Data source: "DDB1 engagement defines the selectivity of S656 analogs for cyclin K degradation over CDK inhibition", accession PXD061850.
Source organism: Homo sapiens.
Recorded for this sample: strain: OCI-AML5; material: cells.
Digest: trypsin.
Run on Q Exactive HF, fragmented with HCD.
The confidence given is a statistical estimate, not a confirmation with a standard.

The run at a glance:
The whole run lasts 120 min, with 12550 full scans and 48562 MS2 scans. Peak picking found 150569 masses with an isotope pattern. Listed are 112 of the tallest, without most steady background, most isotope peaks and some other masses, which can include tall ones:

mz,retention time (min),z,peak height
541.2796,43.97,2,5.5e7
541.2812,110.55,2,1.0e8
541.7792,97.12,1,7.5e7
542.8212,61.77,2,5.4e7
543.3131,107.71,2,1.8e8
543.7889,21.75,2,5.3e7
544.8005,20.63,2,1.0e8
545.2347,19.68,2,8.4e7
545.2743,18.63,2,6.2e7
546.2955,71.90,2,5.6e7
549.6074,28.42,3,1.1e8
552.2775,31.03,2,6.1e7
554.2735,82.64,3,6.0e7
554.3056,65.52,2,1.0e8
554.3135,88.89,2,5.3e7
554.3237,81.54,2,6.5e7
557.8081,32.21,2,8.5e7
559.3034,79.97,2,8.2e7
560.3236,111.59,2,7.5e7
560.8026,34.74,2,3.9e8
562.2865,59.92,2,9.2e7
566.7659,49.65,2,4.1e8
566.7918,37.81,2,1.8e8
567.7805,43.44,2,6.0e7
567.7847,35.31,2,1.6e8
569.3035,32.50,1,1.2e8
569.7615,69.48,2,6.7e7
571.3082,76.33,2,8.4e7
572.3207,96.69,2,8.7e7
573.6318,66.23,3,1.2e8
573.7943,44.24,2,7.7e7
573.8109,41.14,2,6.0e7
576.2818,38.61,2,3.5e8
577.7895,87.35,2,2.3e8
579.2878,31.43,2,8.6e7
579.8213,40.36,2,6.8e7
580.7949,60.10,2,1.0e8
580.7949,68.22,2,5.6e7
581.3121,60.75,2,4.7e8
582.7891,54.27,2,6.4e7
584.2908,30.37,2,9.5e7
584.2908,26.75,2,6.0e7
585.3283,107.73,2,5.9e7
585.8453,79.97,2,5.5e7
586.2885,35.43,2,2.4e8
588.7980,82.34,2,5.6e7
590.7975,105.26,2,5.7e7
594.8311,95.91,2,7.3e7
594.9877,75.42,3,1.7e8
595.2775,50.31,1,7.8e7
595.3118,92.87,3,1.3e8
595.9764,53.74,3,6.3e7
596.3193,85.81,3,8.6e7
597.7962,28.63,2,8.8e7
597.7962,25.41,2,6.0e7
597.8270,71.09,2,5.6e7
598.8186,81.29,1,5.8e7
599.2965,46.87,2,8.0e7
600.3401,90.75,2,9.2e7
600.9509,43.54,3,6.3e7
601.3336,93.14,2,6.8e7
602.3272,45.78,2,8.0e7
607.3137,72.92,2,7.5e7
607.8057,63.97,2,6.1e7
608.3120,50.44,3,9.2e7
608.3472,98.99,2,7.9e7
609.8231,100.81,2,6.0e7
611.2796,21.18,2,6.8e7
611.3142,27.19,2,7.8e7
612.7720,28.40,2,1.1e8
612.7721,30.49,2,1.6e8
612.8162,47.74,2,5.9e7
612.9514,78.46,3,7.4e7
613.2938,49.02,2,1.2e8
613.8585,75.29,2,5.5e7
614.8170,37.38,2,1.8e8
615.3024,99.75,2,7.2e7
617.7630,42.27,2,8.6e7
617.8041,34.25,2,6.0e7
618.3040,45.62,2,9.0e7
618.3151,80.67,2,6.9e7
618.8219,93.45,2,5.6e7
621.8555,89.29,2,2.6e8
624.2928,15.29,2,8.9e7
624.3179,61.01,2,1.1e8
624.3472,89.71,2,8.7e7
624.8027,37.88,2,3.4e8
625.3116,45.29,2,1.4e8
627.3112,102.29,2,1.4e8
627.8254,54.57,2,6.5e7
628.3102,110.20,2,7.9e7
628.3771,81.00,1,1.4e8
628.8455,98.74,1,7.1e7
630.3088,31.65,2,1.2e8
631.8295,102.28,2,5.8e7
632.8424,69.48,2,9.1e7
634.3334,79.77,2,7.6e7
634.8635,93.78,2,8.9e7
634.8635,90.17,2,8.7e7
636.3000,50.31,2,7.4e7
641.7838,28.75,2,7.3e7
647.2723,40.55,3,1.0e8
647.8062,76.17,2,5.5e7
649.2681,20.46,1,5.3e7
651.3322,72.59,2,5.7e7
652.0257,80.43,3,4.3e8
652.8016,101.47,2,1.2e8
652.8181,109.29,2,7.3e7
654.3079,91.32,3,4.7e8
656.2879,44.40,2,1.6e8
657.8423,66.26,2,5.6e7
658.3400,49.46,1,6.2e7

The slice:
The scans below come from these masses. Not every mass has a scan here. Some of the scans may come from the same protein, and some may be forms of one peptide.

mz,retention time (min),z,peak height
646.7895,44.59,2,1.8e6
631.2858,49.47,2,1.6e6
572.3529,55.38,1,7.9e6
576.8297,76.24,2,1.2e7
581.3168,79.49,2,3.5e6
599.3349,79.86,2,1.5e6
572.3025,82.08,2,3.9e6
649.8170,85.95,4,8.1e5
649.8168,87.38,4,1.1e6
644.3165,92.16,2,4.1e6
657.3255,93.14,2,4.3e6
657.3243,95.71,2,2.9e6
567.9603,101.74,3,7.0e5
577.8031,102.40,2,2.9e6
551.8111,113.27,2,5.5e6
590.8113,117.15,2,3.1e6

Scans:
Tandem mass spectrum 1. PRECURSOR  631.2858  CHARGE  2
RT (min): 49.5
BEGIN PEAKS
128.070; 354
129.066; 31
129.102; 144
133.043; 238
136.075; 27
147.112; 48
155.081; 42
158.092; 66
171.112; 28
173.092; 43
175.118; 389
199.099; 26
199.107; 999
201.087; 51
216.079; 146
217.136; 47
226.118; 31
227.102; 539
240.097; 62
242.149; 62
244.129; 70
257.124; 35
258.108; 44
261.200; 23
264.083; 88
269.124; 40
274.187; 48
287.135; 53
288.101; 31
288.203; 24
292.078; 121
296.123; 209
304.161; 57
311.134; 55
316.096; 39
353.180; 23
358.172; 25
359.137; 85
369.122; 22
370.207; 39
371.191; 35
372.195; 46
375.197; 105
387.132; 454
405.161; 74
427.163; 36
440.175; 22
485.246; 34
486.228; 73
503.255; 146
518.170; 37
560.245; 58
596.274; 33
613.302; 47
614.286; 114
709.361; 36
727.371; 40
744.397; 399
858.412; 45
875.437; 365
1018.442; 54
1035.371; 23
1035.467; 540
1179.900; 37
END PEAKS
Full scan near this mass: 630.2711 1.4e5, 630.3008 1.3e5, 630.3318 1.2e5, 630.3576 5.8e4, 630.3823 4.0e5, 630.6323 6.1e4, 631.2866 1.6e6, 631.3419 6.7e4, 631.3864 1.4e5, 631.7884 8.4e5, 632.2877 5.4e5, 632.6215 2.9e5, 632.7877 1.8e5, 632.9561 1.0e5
What it could be:
1) (+26)-AEC(cam)MLQQAER, strong
Protein: Plastin-2 (LCP1, P13796)
Assigned peaks: a2 (199.107) | y8 (1035.467) | b2 (227.102) | b3 (387.132) | y6 (744.397) | y1 (175.118) | y7 (875.437) | imm. C(cam) (133.043) | y4 (503.255) | int C(cam)M (292.078) | y5-NH3 (614.286) | y3 (375.197) | int C(cam)M-CO (264.083) | a3 (359.137) | int C(cam)ML (405.161) | y4-NH3 (486.228) | y1-NH3 (158.092) | int LQ (242.149) | y2 (304.161) | y8-NH3 (1018.442) | y2-NH3 (287.135) | int AE (201.087) | y5-H2O (613.302) | y7-NH3 (858.412) | int AE-CO (173.092) | y6-NH3 (727.371) | int LQQ (370.207) | b4 (518.170) | int QQ (257.124) | y4-H2O (485.246) | y3-NH3 (358.172) | b3-H2O (369.122)

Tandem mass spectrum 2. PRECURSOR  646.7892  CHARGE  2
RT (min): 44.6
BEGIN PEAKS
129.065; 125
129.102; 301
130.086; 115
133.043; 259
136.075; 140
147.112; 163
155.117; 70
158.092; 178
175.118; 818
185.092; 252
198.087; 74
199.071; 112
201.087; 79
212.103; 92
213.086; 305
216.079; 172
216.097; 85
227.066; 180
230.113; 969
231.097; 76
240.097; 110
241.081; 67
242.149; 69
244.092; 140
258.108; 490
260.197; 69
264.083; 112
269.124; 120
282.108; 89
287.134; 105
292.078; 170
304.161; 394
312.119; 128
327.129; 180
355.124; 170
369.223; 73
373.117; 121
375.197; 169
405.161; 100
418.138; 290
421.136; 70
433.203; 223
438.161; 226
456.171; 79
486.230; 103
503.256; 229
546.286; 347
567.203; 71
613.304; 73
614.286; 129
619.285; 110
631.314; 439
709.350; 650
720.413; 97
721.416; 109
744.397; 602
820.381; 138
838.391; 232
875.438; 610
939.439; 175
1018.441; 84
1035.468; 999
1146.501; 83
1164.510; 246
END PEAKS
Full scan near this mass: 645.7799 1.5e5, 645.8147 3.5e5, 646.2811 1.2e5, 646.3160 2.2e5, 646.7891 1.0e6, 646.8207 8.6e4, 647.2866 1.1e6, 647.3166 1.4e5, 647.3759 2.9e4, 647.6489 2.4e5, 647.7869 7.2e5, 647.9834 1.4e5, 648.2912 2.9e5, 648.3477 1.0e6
Compared with scan 1, the neutral mass is about 31.01 Da heavier. Shared peaks include scan 1's y1, y2, y3, y4, y6, y7 and y8. Shifted by that mass: that scan's b2 to 258.108, b3 to 418.138.
What it could be:
1) (cam)-AEC(cam)MLQQAER, strong
Protein: Plastin-2 (LCP1, P13796)
Assigned peaks: y8 (1035.468) | a2 (230.113) | y1 (175.118) | y7 (875.438) | y6 (744.397) | b2 (258.108) | y5 (631.314) | y2 (304.161) | b3 (418.138) | imm. C(cam) (133.043) | y9 (1164.510) | y4 (503.256) | y1-NH3 (158.092) | int C(cam)M (292.078) | y3 (375.197) | y5-NH3 (614.286) | b1 (129.065) | int C(cam)M-CO (264.083) | b2-H2O (240.097) | y2-NH3 (287.134) | y4-NH3 (486.230) | int C(cam)ML (405.161) | y8-NH3 (1018.441) | y9-H2O (1146.501) | int AE (201.087) | y5-H2O (613.304) | int LQ (242.149)

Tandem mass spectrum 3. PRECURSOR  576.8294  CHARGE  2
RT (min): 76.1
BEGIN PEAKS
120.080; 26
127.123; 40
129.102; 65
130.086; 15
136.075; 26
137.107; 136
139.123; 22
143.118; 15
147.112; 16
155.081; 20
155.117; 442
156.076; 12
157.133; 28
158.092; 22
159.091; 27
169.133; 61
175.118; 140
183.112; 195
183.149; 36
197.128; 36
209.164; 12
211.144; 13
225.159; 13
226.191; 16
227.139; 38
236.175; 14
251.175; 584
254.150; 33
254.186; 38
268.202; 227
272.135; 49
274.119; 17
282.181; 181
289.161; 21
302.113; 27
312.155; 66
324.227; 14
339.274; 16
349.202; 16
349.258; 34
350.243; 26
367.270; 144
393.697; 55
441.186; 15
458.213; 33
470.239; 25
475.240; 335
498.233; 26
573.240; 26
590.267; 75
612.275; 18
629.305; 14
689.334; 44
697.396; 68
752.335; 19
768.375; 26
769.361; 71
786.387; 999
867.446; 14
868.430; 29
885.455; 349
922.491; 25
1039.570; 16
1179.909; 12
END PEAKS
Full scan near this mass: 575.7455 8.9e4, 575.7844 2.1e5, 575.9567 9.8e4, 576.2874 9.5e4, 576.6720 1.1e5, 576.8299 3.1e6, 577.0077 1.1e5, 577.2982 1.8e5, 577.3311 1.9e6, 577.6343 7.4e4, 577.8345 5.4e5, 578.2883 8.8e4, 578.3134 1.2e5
What it could be:
1) (+26)-IKVPVDWNR, strong
Protein: Plastin-2 (LCP1, P13796)
Assigned peaks: y6 (786.387) | b2-NH3 (251.175) | y7 (885.455) | y3 (475.240) | b2 (268.202) | b3 (367.270) | y1 (175.118) | y4 (590.267) | y6-NH3 (769.361) | int PVD (312.155) | int VP-CO (169.133) | y6^2 (393.697) | y2-NH3 (272.135) | y5 (689.334) | int VP (197.128) | b3-H2O (349.258) | y3-NH3 (458.213) | y7-NH3 (868.430) | imm. W (159.091) | int DW (302.113) | b3-NH3 (350.243) | y6-H2O (768.375) | y4-NH3 (573.240) | int PVDW (498.233) | y1-NH3 (158.092) | y2 (289.161) | int PVDWN (612.275) | int DW-CO (274.119) | a3 (339.274) | y7-H2O (867.446)

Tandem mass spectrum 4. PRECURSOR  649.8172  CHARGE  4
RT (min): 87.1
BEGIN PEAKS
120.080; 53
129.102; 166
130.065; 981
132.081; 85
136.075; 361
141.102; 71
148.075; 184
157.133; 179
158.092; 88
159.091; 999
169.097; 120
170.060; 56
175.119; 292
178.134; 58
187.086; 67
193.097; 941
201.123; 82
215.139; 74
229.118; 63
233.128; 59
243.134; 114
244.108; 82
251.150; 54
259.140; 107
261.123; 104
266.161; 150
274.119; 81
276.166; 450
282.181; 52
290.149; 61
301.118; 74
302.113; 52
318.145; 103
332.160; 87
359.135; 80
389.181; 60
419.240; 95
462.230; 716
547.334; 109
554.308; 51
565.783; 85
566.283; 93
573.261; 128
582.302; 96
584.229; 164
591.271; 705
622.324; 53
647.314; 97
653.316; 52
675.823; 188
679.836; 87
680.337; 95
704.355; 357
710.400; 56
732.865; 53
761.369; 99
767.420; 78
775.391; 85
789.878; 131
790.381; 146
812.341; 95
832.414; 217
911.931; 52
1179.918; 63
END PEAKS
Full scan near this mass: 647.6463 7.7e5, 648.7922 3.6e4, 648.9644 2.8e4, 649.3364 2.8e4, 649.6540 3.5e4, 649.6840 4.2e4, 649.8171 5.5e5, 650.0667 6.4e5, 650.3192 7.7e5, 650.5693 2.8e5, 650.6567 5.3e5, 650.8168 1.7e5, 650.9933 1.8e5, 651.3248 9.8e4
What it could be:
1) (cam)-YPALHKPENQDIDWGALEGETR, weak
Protein: Plastin-2 (LCP1, P13796), if the peptide is right
Assigned peaks: imm. W (159.091) | a1 (193.097) | y4 (462.230) | y5 (591.271) | y2 (276.166) | imm. Y (136.075) | y6 (704.355) | y1 (175.119) | y8 (832.414) | b11^2 (675.823) | int PENQD (584.229) | int HK (266.161) | b13^2 M+1 (790.381) | b13^2 (789.878) | y5-H2O (573.261) | int PA (169.097) | int LE (243.134) | int PALHK (547.334) | y2-NH3 (259.140) | b2 (318.145) | int PALH (419.240) | y1-NH3 (158.092) | y7 (775.391) | int DI-CO (201.123) | int WG (244.108) | int DW-CO (274.119) | int DWG (359.135) | b6 (767.420) | int LE-CO (215.139) | int PA-CO (141.102) | int DI (229.118) | a2 (290.149) | b3 (389.181) | int LH (251.150) | y17^3 (653.316) | int DW (302.113) | int PAL (282.181)

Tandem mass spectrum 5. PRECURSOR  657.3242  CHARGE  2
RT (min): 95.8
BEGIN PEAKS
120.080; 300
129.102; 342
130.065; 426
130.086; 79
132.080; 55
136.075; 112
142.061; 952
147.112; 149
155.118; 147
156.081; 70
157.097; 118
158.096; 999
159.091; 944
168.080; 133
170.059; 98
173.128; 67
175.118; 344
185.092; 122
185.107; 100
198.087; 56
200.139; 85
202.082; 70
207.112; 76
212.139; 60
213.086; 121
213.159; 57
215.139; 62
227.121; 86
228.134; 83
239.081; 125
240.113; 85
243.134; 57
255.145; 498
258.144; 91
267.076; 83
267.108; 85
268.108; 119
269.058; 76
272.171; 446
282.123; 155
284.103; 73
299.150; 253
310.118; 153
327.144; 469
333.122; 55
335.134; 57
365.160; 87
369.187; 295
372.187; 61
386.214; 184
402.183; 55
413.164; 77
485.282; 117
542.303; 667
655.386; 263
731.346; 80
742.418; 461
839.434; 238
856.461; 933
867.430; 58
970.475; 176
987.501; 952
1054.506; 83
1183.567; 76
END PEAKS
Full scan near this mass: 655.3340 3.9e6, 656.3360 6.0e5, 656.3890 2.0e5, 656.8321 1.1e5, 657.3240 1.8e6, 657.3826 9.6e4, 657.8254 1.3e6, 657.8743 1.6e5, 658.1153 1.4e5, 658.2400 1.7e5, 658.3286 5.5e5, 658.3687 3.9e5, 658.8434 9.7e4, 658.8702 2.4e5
What it could be:
1) (+26)-NWMNSLGVNPR, moderate
Protein: Plastin-2 (LCP1, P13796), if the peptide is right
Assigned peaks: y9 (987.501) | imm. W (159.091) | y8 (856.461) | y5 (542.303) | y2-NH3 (255.145) | b2 (327.144) | y7 (742.418) | y2 (272.171) | y1 (175.118) | int GV-CO (129.102) | y3-NH3 (369.187) | y6 (655.386) | a2 (299.150) | y8-NH3 (839.434) | y3 (386.214) | y9-NH3 (970.475) | b2-NH3 (310.118) | int GV (157.097) | y4 (485.282) | int SLG (258.144) | int NS (202.082) | int NSLG (372.187) | int MNS (333.122)

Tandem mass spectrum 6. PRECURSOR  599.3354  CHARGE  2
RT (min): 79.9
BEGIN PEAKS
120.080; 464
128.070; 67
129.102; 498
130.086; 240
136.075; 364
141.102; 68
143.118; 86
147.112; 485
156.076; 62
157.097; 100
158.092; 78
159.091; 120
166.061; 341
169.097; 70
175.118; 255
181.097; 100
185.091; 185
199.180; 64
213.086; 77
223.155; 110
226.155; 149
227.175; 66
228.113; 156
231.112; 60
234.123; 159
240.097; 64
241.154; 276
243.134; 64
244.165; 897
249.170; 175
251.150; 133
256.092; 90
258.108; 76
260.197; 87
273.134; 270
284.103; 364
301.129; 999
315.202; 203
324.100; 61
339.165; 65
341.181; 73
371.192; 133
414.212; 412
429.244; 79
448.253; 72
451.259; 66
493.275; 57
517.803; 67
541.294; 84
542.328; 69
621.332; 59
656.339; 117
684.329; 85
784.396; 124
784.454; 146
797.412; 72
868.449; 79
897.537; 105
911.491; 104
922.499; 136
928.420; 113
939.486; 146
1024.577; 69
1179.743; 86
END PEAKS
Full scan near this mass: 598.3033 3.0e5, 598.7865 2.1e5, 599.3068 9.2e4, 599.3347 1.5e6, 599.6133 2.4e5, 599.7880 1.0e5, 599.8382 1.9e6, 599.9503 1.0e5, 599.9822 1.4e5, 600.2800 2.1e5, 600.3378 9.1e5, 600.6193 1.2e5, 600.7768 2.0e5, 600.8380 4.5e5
What it could be:
1) YHLLEQVAPK, very strong
Protein: Plastin-2 (LCP1, P13796)
Assigned peaks: b2 (301.129) | y2 (244.165) | y1-H2O (129.102) | y1 (147.112) | b3 (414.212) | imm. Y (136.075) | a2 (273.134) | y1-NH3 (130.086) | y3 (315.202) | y2-H2O (226.155) | y7 (784.454) | int HL (251.150) | int LEQ (371.192) | b6 (784.396) | b5 (656.339) | int HL-CO (223.155) | y8 (897.537) | int EQ (258.108) | int AP (169.097) | y5 (542.328) | int AP-CO (141.102) | y9^2 (517.803) | int LL (227.175) | int EQ-H2O (240.097) | int LL-CO (199.180) | int LE (243.134) | int HLLE (493.275)

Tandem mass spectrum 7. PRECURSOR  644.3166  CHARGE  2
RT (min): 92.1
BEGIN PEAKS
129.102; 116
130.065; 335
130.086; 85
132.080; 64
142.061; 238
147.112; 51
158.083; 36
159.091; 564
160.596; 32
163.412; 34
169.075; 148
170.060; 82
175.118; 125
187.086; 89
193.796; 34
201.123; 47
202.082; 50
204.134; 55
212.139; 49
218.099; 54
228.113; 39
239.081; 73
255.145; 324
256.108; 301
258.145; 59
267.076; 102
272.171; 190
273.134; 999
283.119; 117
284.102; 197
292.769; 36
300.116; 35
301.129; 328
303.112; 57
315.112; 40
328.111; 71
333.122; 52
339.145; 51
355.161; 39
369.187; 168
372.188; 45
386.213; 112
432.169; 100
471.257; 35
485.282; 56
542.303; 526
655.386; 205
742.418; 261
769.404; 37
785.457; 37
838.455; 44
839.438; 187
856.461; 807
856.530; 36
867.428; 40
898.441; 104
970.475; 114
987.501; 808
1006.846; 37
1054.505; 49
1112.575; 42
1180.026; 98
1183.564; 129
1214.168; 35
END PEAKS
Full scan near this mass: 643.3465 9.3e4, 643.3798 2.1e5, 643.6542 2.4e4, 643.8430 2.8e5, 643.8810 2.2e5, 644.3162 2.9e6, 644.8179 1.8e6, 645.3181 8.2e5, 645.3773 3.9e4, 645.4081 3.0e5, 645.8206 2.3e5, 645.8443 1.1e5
What it could be:
1) NWMNSLGVNPR, very strong
Protein: Plastin-2 (LCP1, P13796)
Assigned peaks: a2 (273.134) | y9 (987.501) | y8 (856.461) | imm. W (159.091) | y5 (542.303) | b2 (301.129) | y2-NH3 (255.145) | y7 (742.418) | y6 (655.386) | b2-NH3 (284.102) | y2 (272.171) | y8-NH3 (839.438) | y3-NH3 (369.187) | y1 (175.118) | b2-H2O (283.119) | y9-NH3 (970.475) | y3 (386.213) | b3 (432.169) | int SLG (258.145) | y4 (485.282) | int MNS (333.122) | int NS (202.082) | int SL (201.123) | int NSLG (372.188) | y8-H2O (838.455) | int MNS-H2O (315.112)

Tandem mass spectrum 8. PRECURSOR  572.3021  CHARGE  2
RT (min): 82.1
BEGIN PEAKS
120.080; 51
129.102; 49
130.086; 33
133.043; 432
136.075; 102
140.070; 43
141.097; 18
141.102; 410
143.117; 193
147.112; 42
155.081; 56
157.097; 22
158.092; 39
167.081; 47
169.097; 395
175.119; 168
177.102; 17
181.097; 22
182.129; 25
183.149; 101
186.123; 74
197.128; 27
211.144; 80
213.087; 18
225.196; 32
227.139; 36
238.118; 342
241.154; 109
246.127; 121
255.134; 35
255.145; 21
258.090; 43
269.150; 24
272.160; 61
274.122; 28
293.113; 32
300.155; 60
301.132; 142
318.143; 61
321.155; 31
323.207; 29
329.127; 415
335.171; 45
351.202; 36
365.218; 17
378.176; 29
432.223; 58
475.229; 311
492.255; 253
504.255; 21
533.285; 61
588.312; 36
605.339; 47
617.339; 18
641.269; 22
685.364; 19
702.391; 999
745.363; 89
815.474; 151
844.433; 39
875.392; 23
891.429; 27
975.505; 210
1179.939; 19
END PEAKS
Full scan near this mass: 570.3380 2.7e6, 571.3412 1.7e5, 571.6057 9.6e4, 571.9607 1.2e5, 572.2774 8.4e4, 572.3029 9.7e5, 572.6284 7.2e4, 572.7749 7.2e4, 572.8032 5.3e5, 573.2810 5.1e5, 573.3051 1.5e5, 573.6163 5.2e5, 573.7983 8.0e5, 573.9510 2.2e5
What it could be:
1) (+26)-AAC(cam)LPLPGYR, strong
Protein: Plastin-2 (LCP1, P13796)
Assigned peaks: y6 (702.391) | imm. C(cam) (133.043) | b3 (329.127) | a2 (141.102) | b2 (169.097) | y4-NH3 (475.229) | y4 (492.255) | y8 (975.505) | y1 (175.119) | y7 (815.474) | a3 (301.132) | int C(cam)L-CO (246.127) | imm. Y (136.075) | int LP-CO (183.149) | int LP (211.144) | int PGY (318.143) | int PG (155.081) | y5 (605.339) | y1-NH3 (158.092) | y5-NH3 (588.312) | y2-NH3 (321.155) | y3-NH3 (378.176) | int C(cam)L (274.122) | y6-NH3 (685.364) | int PLPG (365.218)

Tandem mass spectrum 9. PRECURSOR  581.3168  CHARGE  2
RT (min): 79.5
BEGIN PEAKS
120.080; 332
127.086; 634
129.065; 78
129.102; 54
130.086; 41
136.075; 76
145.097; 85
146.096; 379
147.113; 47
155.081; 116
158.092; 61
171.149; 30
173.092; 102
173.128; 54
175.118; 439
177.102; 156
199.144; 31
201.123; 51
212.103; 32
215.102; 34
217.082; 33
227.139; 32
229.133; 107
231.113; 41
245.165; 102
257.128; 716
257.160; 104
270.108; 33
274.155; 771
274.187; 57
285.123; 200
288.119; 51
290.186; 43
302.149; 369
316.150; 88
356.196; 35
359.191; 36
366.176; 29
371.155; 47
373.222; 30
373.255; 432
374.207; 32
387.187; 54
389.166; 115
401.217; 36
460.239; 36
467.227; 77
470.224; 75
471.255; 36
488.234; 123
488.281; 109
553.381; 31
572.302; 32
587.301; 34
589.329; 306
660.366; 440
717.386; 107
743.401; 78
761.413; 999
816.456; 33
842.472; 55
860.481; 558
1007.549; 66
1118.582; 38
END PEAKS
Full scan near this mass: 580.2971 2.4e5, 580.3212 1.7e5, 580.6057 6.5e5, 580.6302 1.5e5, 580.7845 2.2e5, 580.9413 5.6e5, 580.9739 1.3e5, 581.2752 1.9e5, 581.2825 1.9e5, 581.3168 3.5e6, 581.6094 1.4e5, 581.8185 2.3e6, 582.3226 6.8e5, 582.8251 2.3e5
What it could be:
1) (+26)-QFVTATDVVR, strong
Protein: Plastin-2 (LCP1, P13796)
Assigned peaks: y7 (761.413) | a2 (274.155) | a1 (127.086) | y8 (860.481) | y6 (660.366) | y1 (175.118) | y3 (373.255) | b2 (302.149) | imm. F (120.080) | y5 (589.329) | b2-NH3 (285.123) | b1 (155.081) | int TATD (389.166) | y4 (488.281) | y2-NH3 (257.160) | int TA (173.092) | int TDV (316.150) | int TA-CO (145.097) | y7-H2O (743.401) | y9 (1007.549) | y1-NH3 (158.092) | y2 (274.187) | y8-H2O (842.472) | int VT-CO (173.128) | int ATDV (387.187) | int ATD (288.119) | int VT (201.123) | y4-NH3 (471.255) | b3 (401.217) | int DV (215.102) | int TD (217.082) | int ATD-H2O (270.108) | int VV (199.144) | a3 (373.222) | int VV-CO (171.149)

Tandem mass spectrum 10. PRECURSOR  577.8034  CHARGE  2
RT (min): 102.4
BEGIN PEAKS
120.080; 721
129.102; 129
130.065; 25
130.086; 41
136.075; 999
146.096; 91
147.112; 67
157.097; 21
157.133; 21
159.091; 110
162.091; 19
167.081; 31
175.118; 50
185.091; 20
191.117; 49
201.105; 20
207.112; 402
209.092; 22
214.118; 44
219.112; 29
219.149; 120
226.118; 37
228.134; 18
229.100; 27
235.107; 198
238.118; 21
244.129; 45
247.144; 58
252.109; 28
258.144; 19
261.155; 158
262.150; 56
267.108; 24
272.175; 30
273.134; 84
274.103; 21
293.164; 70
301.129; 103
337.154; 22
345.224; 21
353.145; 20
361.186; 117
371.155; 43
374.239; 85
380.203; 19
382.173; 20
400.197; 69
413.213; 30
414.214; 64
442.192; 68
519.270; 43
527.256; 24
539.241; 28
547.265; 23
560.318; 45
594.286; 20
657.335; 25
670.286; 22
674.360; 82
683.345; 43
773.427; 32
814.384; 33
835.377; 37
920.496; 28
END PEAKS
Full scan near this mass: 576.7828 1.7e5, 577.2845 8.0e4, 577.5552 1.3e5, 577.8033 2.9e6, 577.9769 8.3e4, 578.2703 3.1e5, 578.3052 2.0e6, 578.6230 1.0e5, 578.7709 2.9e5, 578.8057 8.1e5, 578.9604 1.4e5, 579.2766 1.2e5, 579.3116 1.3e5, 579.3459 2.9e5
What it could be:
1) YAFVNWINK, very strong
Protein: Plastin-2 (LCP1, P13796) (or a close relative)
Assigned peaks: imm. Y (136.075) | imm. F (120.080) | a2 (207.112) | b2 (235.107) | y2 (261.155) | y1-H2O (129.102) | int FV-CO (219.149) | int FVN (361.186) | imm. W (159.091) | int NW (301.129) | y3 (374.239) | int NW-CO (273.134) | y5 (674.360) | int VNW (400.197) | y1 (147.112) | int NWI (414.214) | int FV (247.144) | int AF-CO (191.117) | y2-NH3 (244.129) | y4 (560.318) | int VN (214.118) | y1-NH3 (130.086) | y6 (773.427) | int AF (219.112) | y7 (920.496) | y5-NH3 (657.335) | int FVNW (547.265) | b3 (382.173) | int IN (228.134)

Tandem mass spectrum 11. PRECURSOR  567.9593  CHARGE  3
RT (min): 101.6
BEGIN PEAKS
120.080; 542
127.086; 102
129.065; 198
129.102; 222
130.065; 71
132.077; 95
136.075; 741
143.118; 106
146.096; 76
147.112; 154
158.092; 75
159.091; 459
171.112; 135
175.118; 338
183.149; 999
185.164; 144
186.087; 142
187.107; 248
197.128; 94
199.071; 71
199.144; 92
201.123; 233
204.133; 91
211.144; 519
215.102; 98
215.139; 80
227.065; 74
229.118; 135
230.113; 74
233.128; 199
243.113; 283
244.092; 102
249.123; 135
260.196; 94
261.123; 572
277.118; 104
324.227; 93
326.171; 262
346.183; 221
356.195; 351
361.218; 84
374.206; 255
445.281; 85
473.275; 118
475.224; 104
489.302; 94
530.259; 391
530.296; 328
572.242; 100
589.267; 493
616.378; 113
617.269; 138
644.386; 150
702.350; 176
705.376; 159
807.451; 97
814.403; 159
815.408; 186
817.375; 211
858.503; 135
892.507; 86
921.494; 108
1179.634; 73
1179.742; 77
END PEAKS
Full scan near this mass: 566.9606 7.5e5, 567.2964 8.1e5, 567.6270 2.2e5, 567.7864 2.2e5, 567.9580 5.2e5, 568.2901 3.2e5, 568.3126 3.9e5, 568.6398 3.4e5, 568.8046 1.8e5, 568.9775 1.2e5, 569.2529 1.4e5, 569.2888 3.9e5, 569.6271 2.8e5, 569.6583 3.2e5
What it could be:
1) (+26)-FSLVGIGGQDLNEGNR, strong
Protein: Plastin-2 (LCP1, P13796)
Assigned peaks: b2 (261.123) | imm. F (120.080) | y5 (589.267) | b3-H2O (356.195) | y1 (175.118) | b5 (530.296) | b2-H2O (243.113) | b3 (374.206) | y3 (346.183) | y7 (817.375) | a2 (233.128) | y6 (702.350) | b4 (473.275) | y4 (475.224) | y5-NH3 (572.242) | a4 (445.281) | a1 (146.096) | y1-NH3 (158.092)

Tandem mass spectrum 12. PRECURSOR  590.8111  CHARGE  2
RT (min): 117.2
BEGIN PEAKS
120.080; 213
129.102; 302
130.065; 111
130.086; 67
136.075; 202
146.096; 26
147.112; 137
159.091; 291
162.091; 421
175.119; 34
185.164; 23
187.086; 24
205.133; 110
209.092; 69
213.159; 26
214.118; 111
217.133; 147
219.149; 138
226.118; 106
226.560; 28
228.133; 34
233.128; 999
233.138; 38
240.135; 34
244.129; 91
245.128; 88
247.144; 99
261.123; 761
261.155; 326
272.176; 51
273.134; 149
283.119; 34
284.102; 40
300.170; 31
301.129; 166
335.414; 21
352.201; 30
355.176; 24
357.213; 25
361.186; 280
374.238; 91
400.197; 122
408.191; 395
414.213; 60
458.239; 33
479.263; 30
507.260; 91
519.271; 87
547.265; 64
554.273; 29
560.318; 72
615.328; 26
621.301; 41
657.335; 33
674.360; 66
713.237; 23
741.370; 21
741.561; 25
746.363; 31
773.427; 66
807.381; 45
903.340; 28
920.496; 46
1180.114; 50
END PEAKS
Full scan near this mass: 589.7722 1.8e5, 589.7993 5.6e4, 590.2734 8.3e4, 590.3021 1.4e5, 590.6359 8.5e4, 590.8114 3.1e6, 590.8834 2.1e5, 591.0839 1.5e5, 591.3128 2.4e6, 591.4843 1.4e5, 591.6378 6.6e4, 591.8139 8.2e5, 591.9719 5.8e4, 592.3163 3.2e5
Relative to scan 10, this peptide measures about 26.02 Da heavier. Recurring here: scan 10's y1, y2, y3, y4, y5, y6 and y7. Moved by the same mass: scan 10's b2 to 261.123, b3 to 408.191.
What it could be:
1) (+26)-YAFVNWINK, strong
Protein: Plastin-2 (LCP1, P13796) (or a close relative)
Assigned peaks: a2 (233.128) | b2 (261.123) | a1 (162.091) | b3 (408.191) | y2 (261.155) | y1-H2O (129.102) | imm. W (159.091) | int FVN (361.186) | imm. F (120.080) | imm. Y (136.075) | int NW (301.129) | int NW-CO (273.134) | int FV-CO (219.149) | y1 (147.112) | int VNW (400.197) | int VN (214.118) | int FV (247.144) | y2-NH3 (244.129) | y3 (374.238) | b4 (507.260) | y4 (560.318) | y1-NH3 (130.086) | y6 (773.427) | y5 (674.360) | int FVNW (547.265) | int NWI (414.213) | int WI-CO (272.176) | y7 (920.496) | b6 (807.381) | b5 (621.301) | int IN (228.133) | y5-NH3 (657.335) | int WI (300.170) | a4 (479.263) | y3-NH3 (357.213)

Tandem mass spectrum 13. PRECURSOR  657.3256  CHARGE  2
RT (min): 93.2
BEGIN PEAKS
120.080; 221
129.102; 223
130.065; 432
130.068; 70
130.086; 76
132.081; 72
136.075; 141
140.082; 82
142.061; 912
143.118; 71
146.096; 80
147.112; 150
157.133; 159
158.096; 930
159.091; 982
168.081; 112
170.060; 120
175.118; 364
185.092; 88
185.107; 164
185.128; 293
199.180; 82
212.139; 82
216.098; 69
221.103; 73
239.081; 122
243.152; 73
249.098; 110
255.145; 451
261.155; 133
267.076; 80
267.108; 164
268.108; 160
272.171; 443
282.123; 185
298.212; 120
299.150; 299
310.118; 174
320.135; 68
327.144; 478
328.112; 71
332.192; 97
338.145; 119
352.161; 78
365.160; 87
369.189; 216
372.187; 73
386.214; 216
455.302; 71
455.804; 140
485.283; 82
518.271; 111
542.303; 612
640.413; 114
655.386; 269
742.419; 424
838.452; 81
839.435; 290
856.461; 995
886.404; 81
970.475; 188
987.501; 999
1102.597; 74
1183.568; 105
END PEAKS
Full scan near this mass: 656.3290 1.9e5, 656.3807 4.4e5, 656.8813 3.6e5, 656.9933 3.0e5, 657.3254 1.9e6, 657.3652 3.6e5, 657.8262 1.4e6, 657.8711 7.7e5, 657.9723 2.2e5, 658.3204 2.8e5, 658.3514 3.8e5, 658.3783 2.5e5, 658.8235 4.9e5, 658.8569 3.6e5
Compared with scan 7, the neutral mass is about 26.02 Da heavier. Shared peaks include scan 7's y2, y3, y4, y5, y6, y7, y8 and y9. Moved by the same mass: scan 7's b2 to 327.144.
What it could be:
1) (+26)-NWMNSLGVNPR, moderate
Protein: Plastin-2 (LCP1, P13796), if the peptide is right
Assigned peaks: y9 (987.501) | y8 (856.461) | imm. W (159.091) | y5 (542.303) | b2 (327.144) | y2-NH3 (255.145) | y2 (272.171) | y7 (742.419) | y1 (175.118) | a2 (299.150) | y8-NH3 (839.435) | y6 (655.386) | y3 (386.214) | y3-NH3 (369.189) | y9-NH3 (970.475) | b2-NH3 (310.118) | y4 (485.283) | y8-H2O (838.452) | int NSLG (372.187)

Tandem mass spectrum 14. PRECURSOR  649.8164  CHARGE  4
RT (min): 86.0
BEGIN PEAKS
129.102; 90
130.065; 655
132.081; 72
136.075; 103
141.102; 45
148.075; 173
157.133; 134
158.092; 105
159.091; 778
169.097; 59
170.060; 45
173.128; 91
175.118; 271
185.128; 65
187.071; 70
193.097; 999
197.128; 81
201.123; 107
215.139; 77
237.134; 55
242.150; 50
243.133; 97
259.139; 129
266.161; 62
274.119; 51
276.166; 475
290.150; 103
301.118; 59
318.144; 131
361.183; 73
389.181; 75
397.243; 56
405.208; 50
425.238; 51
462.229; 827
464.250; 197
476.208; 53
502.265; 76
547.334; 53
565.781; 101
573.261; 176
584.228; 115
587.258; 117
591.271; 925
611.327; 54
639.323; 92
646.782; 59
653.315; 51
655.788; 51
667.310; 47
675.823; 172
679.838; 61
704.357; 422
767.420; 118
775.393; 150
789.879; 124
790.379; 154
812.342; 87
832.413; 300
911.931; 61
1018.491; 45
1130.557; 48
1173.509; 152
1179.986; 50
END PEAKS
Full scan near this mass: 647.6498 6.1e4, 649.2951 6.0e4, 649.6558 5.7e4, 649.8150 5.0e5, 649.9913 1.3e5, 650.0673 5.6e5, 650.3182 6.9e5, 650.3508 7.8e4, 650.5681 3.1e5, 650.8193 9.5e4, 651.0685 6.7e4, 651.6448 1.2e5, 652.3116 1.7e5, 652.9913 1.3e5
What it could be:
1) (cam)-YPALHKPENQDIDWGALEGETR, moderate
Protein: Plastin-2 (LCP1, P13796), if the peptide is right
Assigned peaks: a1 (193.097) | y5 (591.271) | y4 (462.229) | imm. W (159.091) | y2 (276.166) | y6 (704.357) | y8 (832.413) | y1 (175.118) | y5-H2O (573.261) | b11^2 (675.823) | b13^2 M+1 (790.379) | y7 (775.393) | int AL-CO (157.133) | b2 (318.144) | y2-NH3 (259.139) | b13^2 (789.879) | b6 (767.420) | int PENQD (584.228) | y1-NH3 (158.092) | a2 (290.150) | imm. Y (136.075) | int LE (243.133) | b5 (639.323) | int LE-CO (215.139) | b4 (502.265) | b3 (389.181) | a3 (361.183) | int EG (187.071) | int AL (185.128) | int HK (266.161) | int PA (169.097) | a5 (611.327) | int PALHK (547.334) | y17^3 (653.315) | int GAL (242.150) | y3 (405.208) | b11-NH3^2 (667.310) | y9 (1018.491) | int PA-CO (141.102)

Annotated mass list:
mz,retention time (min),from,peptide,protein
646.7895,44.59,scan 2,(cam)-AEC(cam)MLQQAER,LCP1
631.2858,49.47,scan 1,(+26)-AEC(cam)MLQQAER,LCP1
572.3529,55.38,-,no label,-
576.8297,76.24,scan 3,(+26)-IKVPVDWNR,LCP1
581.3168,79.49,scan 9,(+26)-QFVTATDVVR,LCP1
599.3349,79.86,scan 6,YHLLEQVAPK,LCP1
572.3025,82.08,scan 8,(+26)-AAC(cam)LPLPGYR,LCP1
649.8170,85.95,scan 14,(cam)-YPALHKPENQDIDWGALEGETR (uncertain),"LCP1, if the peptide is right"
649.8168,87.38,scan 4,(cam)-YPALHKPENQDIDWGALEGETR (uncertain),"LCP1, if the peptide is right"
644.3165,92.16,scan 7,NWMNSLGVNPR,LCP1
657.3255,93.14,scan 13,(+26)-NWMNSLGVNPR (uncertain),"LCP1, if the peptide is right"
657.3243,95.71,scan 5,(+26)-NWMNSLGVNPR (uncertain),"LCP1, if the peptide is right"
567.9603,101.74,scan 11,(+26)-FSLVGIGGQDLNEGNR,LCP1
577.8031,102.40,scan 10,YAFVNWINK,LCP1 (or a close relative)
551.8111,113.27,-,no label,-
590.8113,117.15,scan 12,(+26)-YAFVNWINK,LCP1 (or a close relative)

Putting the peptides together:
- Scans 1, 2, 3, 6, 7, 8, 9, 10, 11 and 12: 8 peptides of Plastin-2 (LCP1, P13796). These scans cover residues 40-49, 124-132, 300-309, 334-343, 348-357, 402-412, 433-441 and 473-488 of its 627 residues. 1 of the peptides could also come from a close relative. Scans 4, 5, 13 and 14 may belong here too.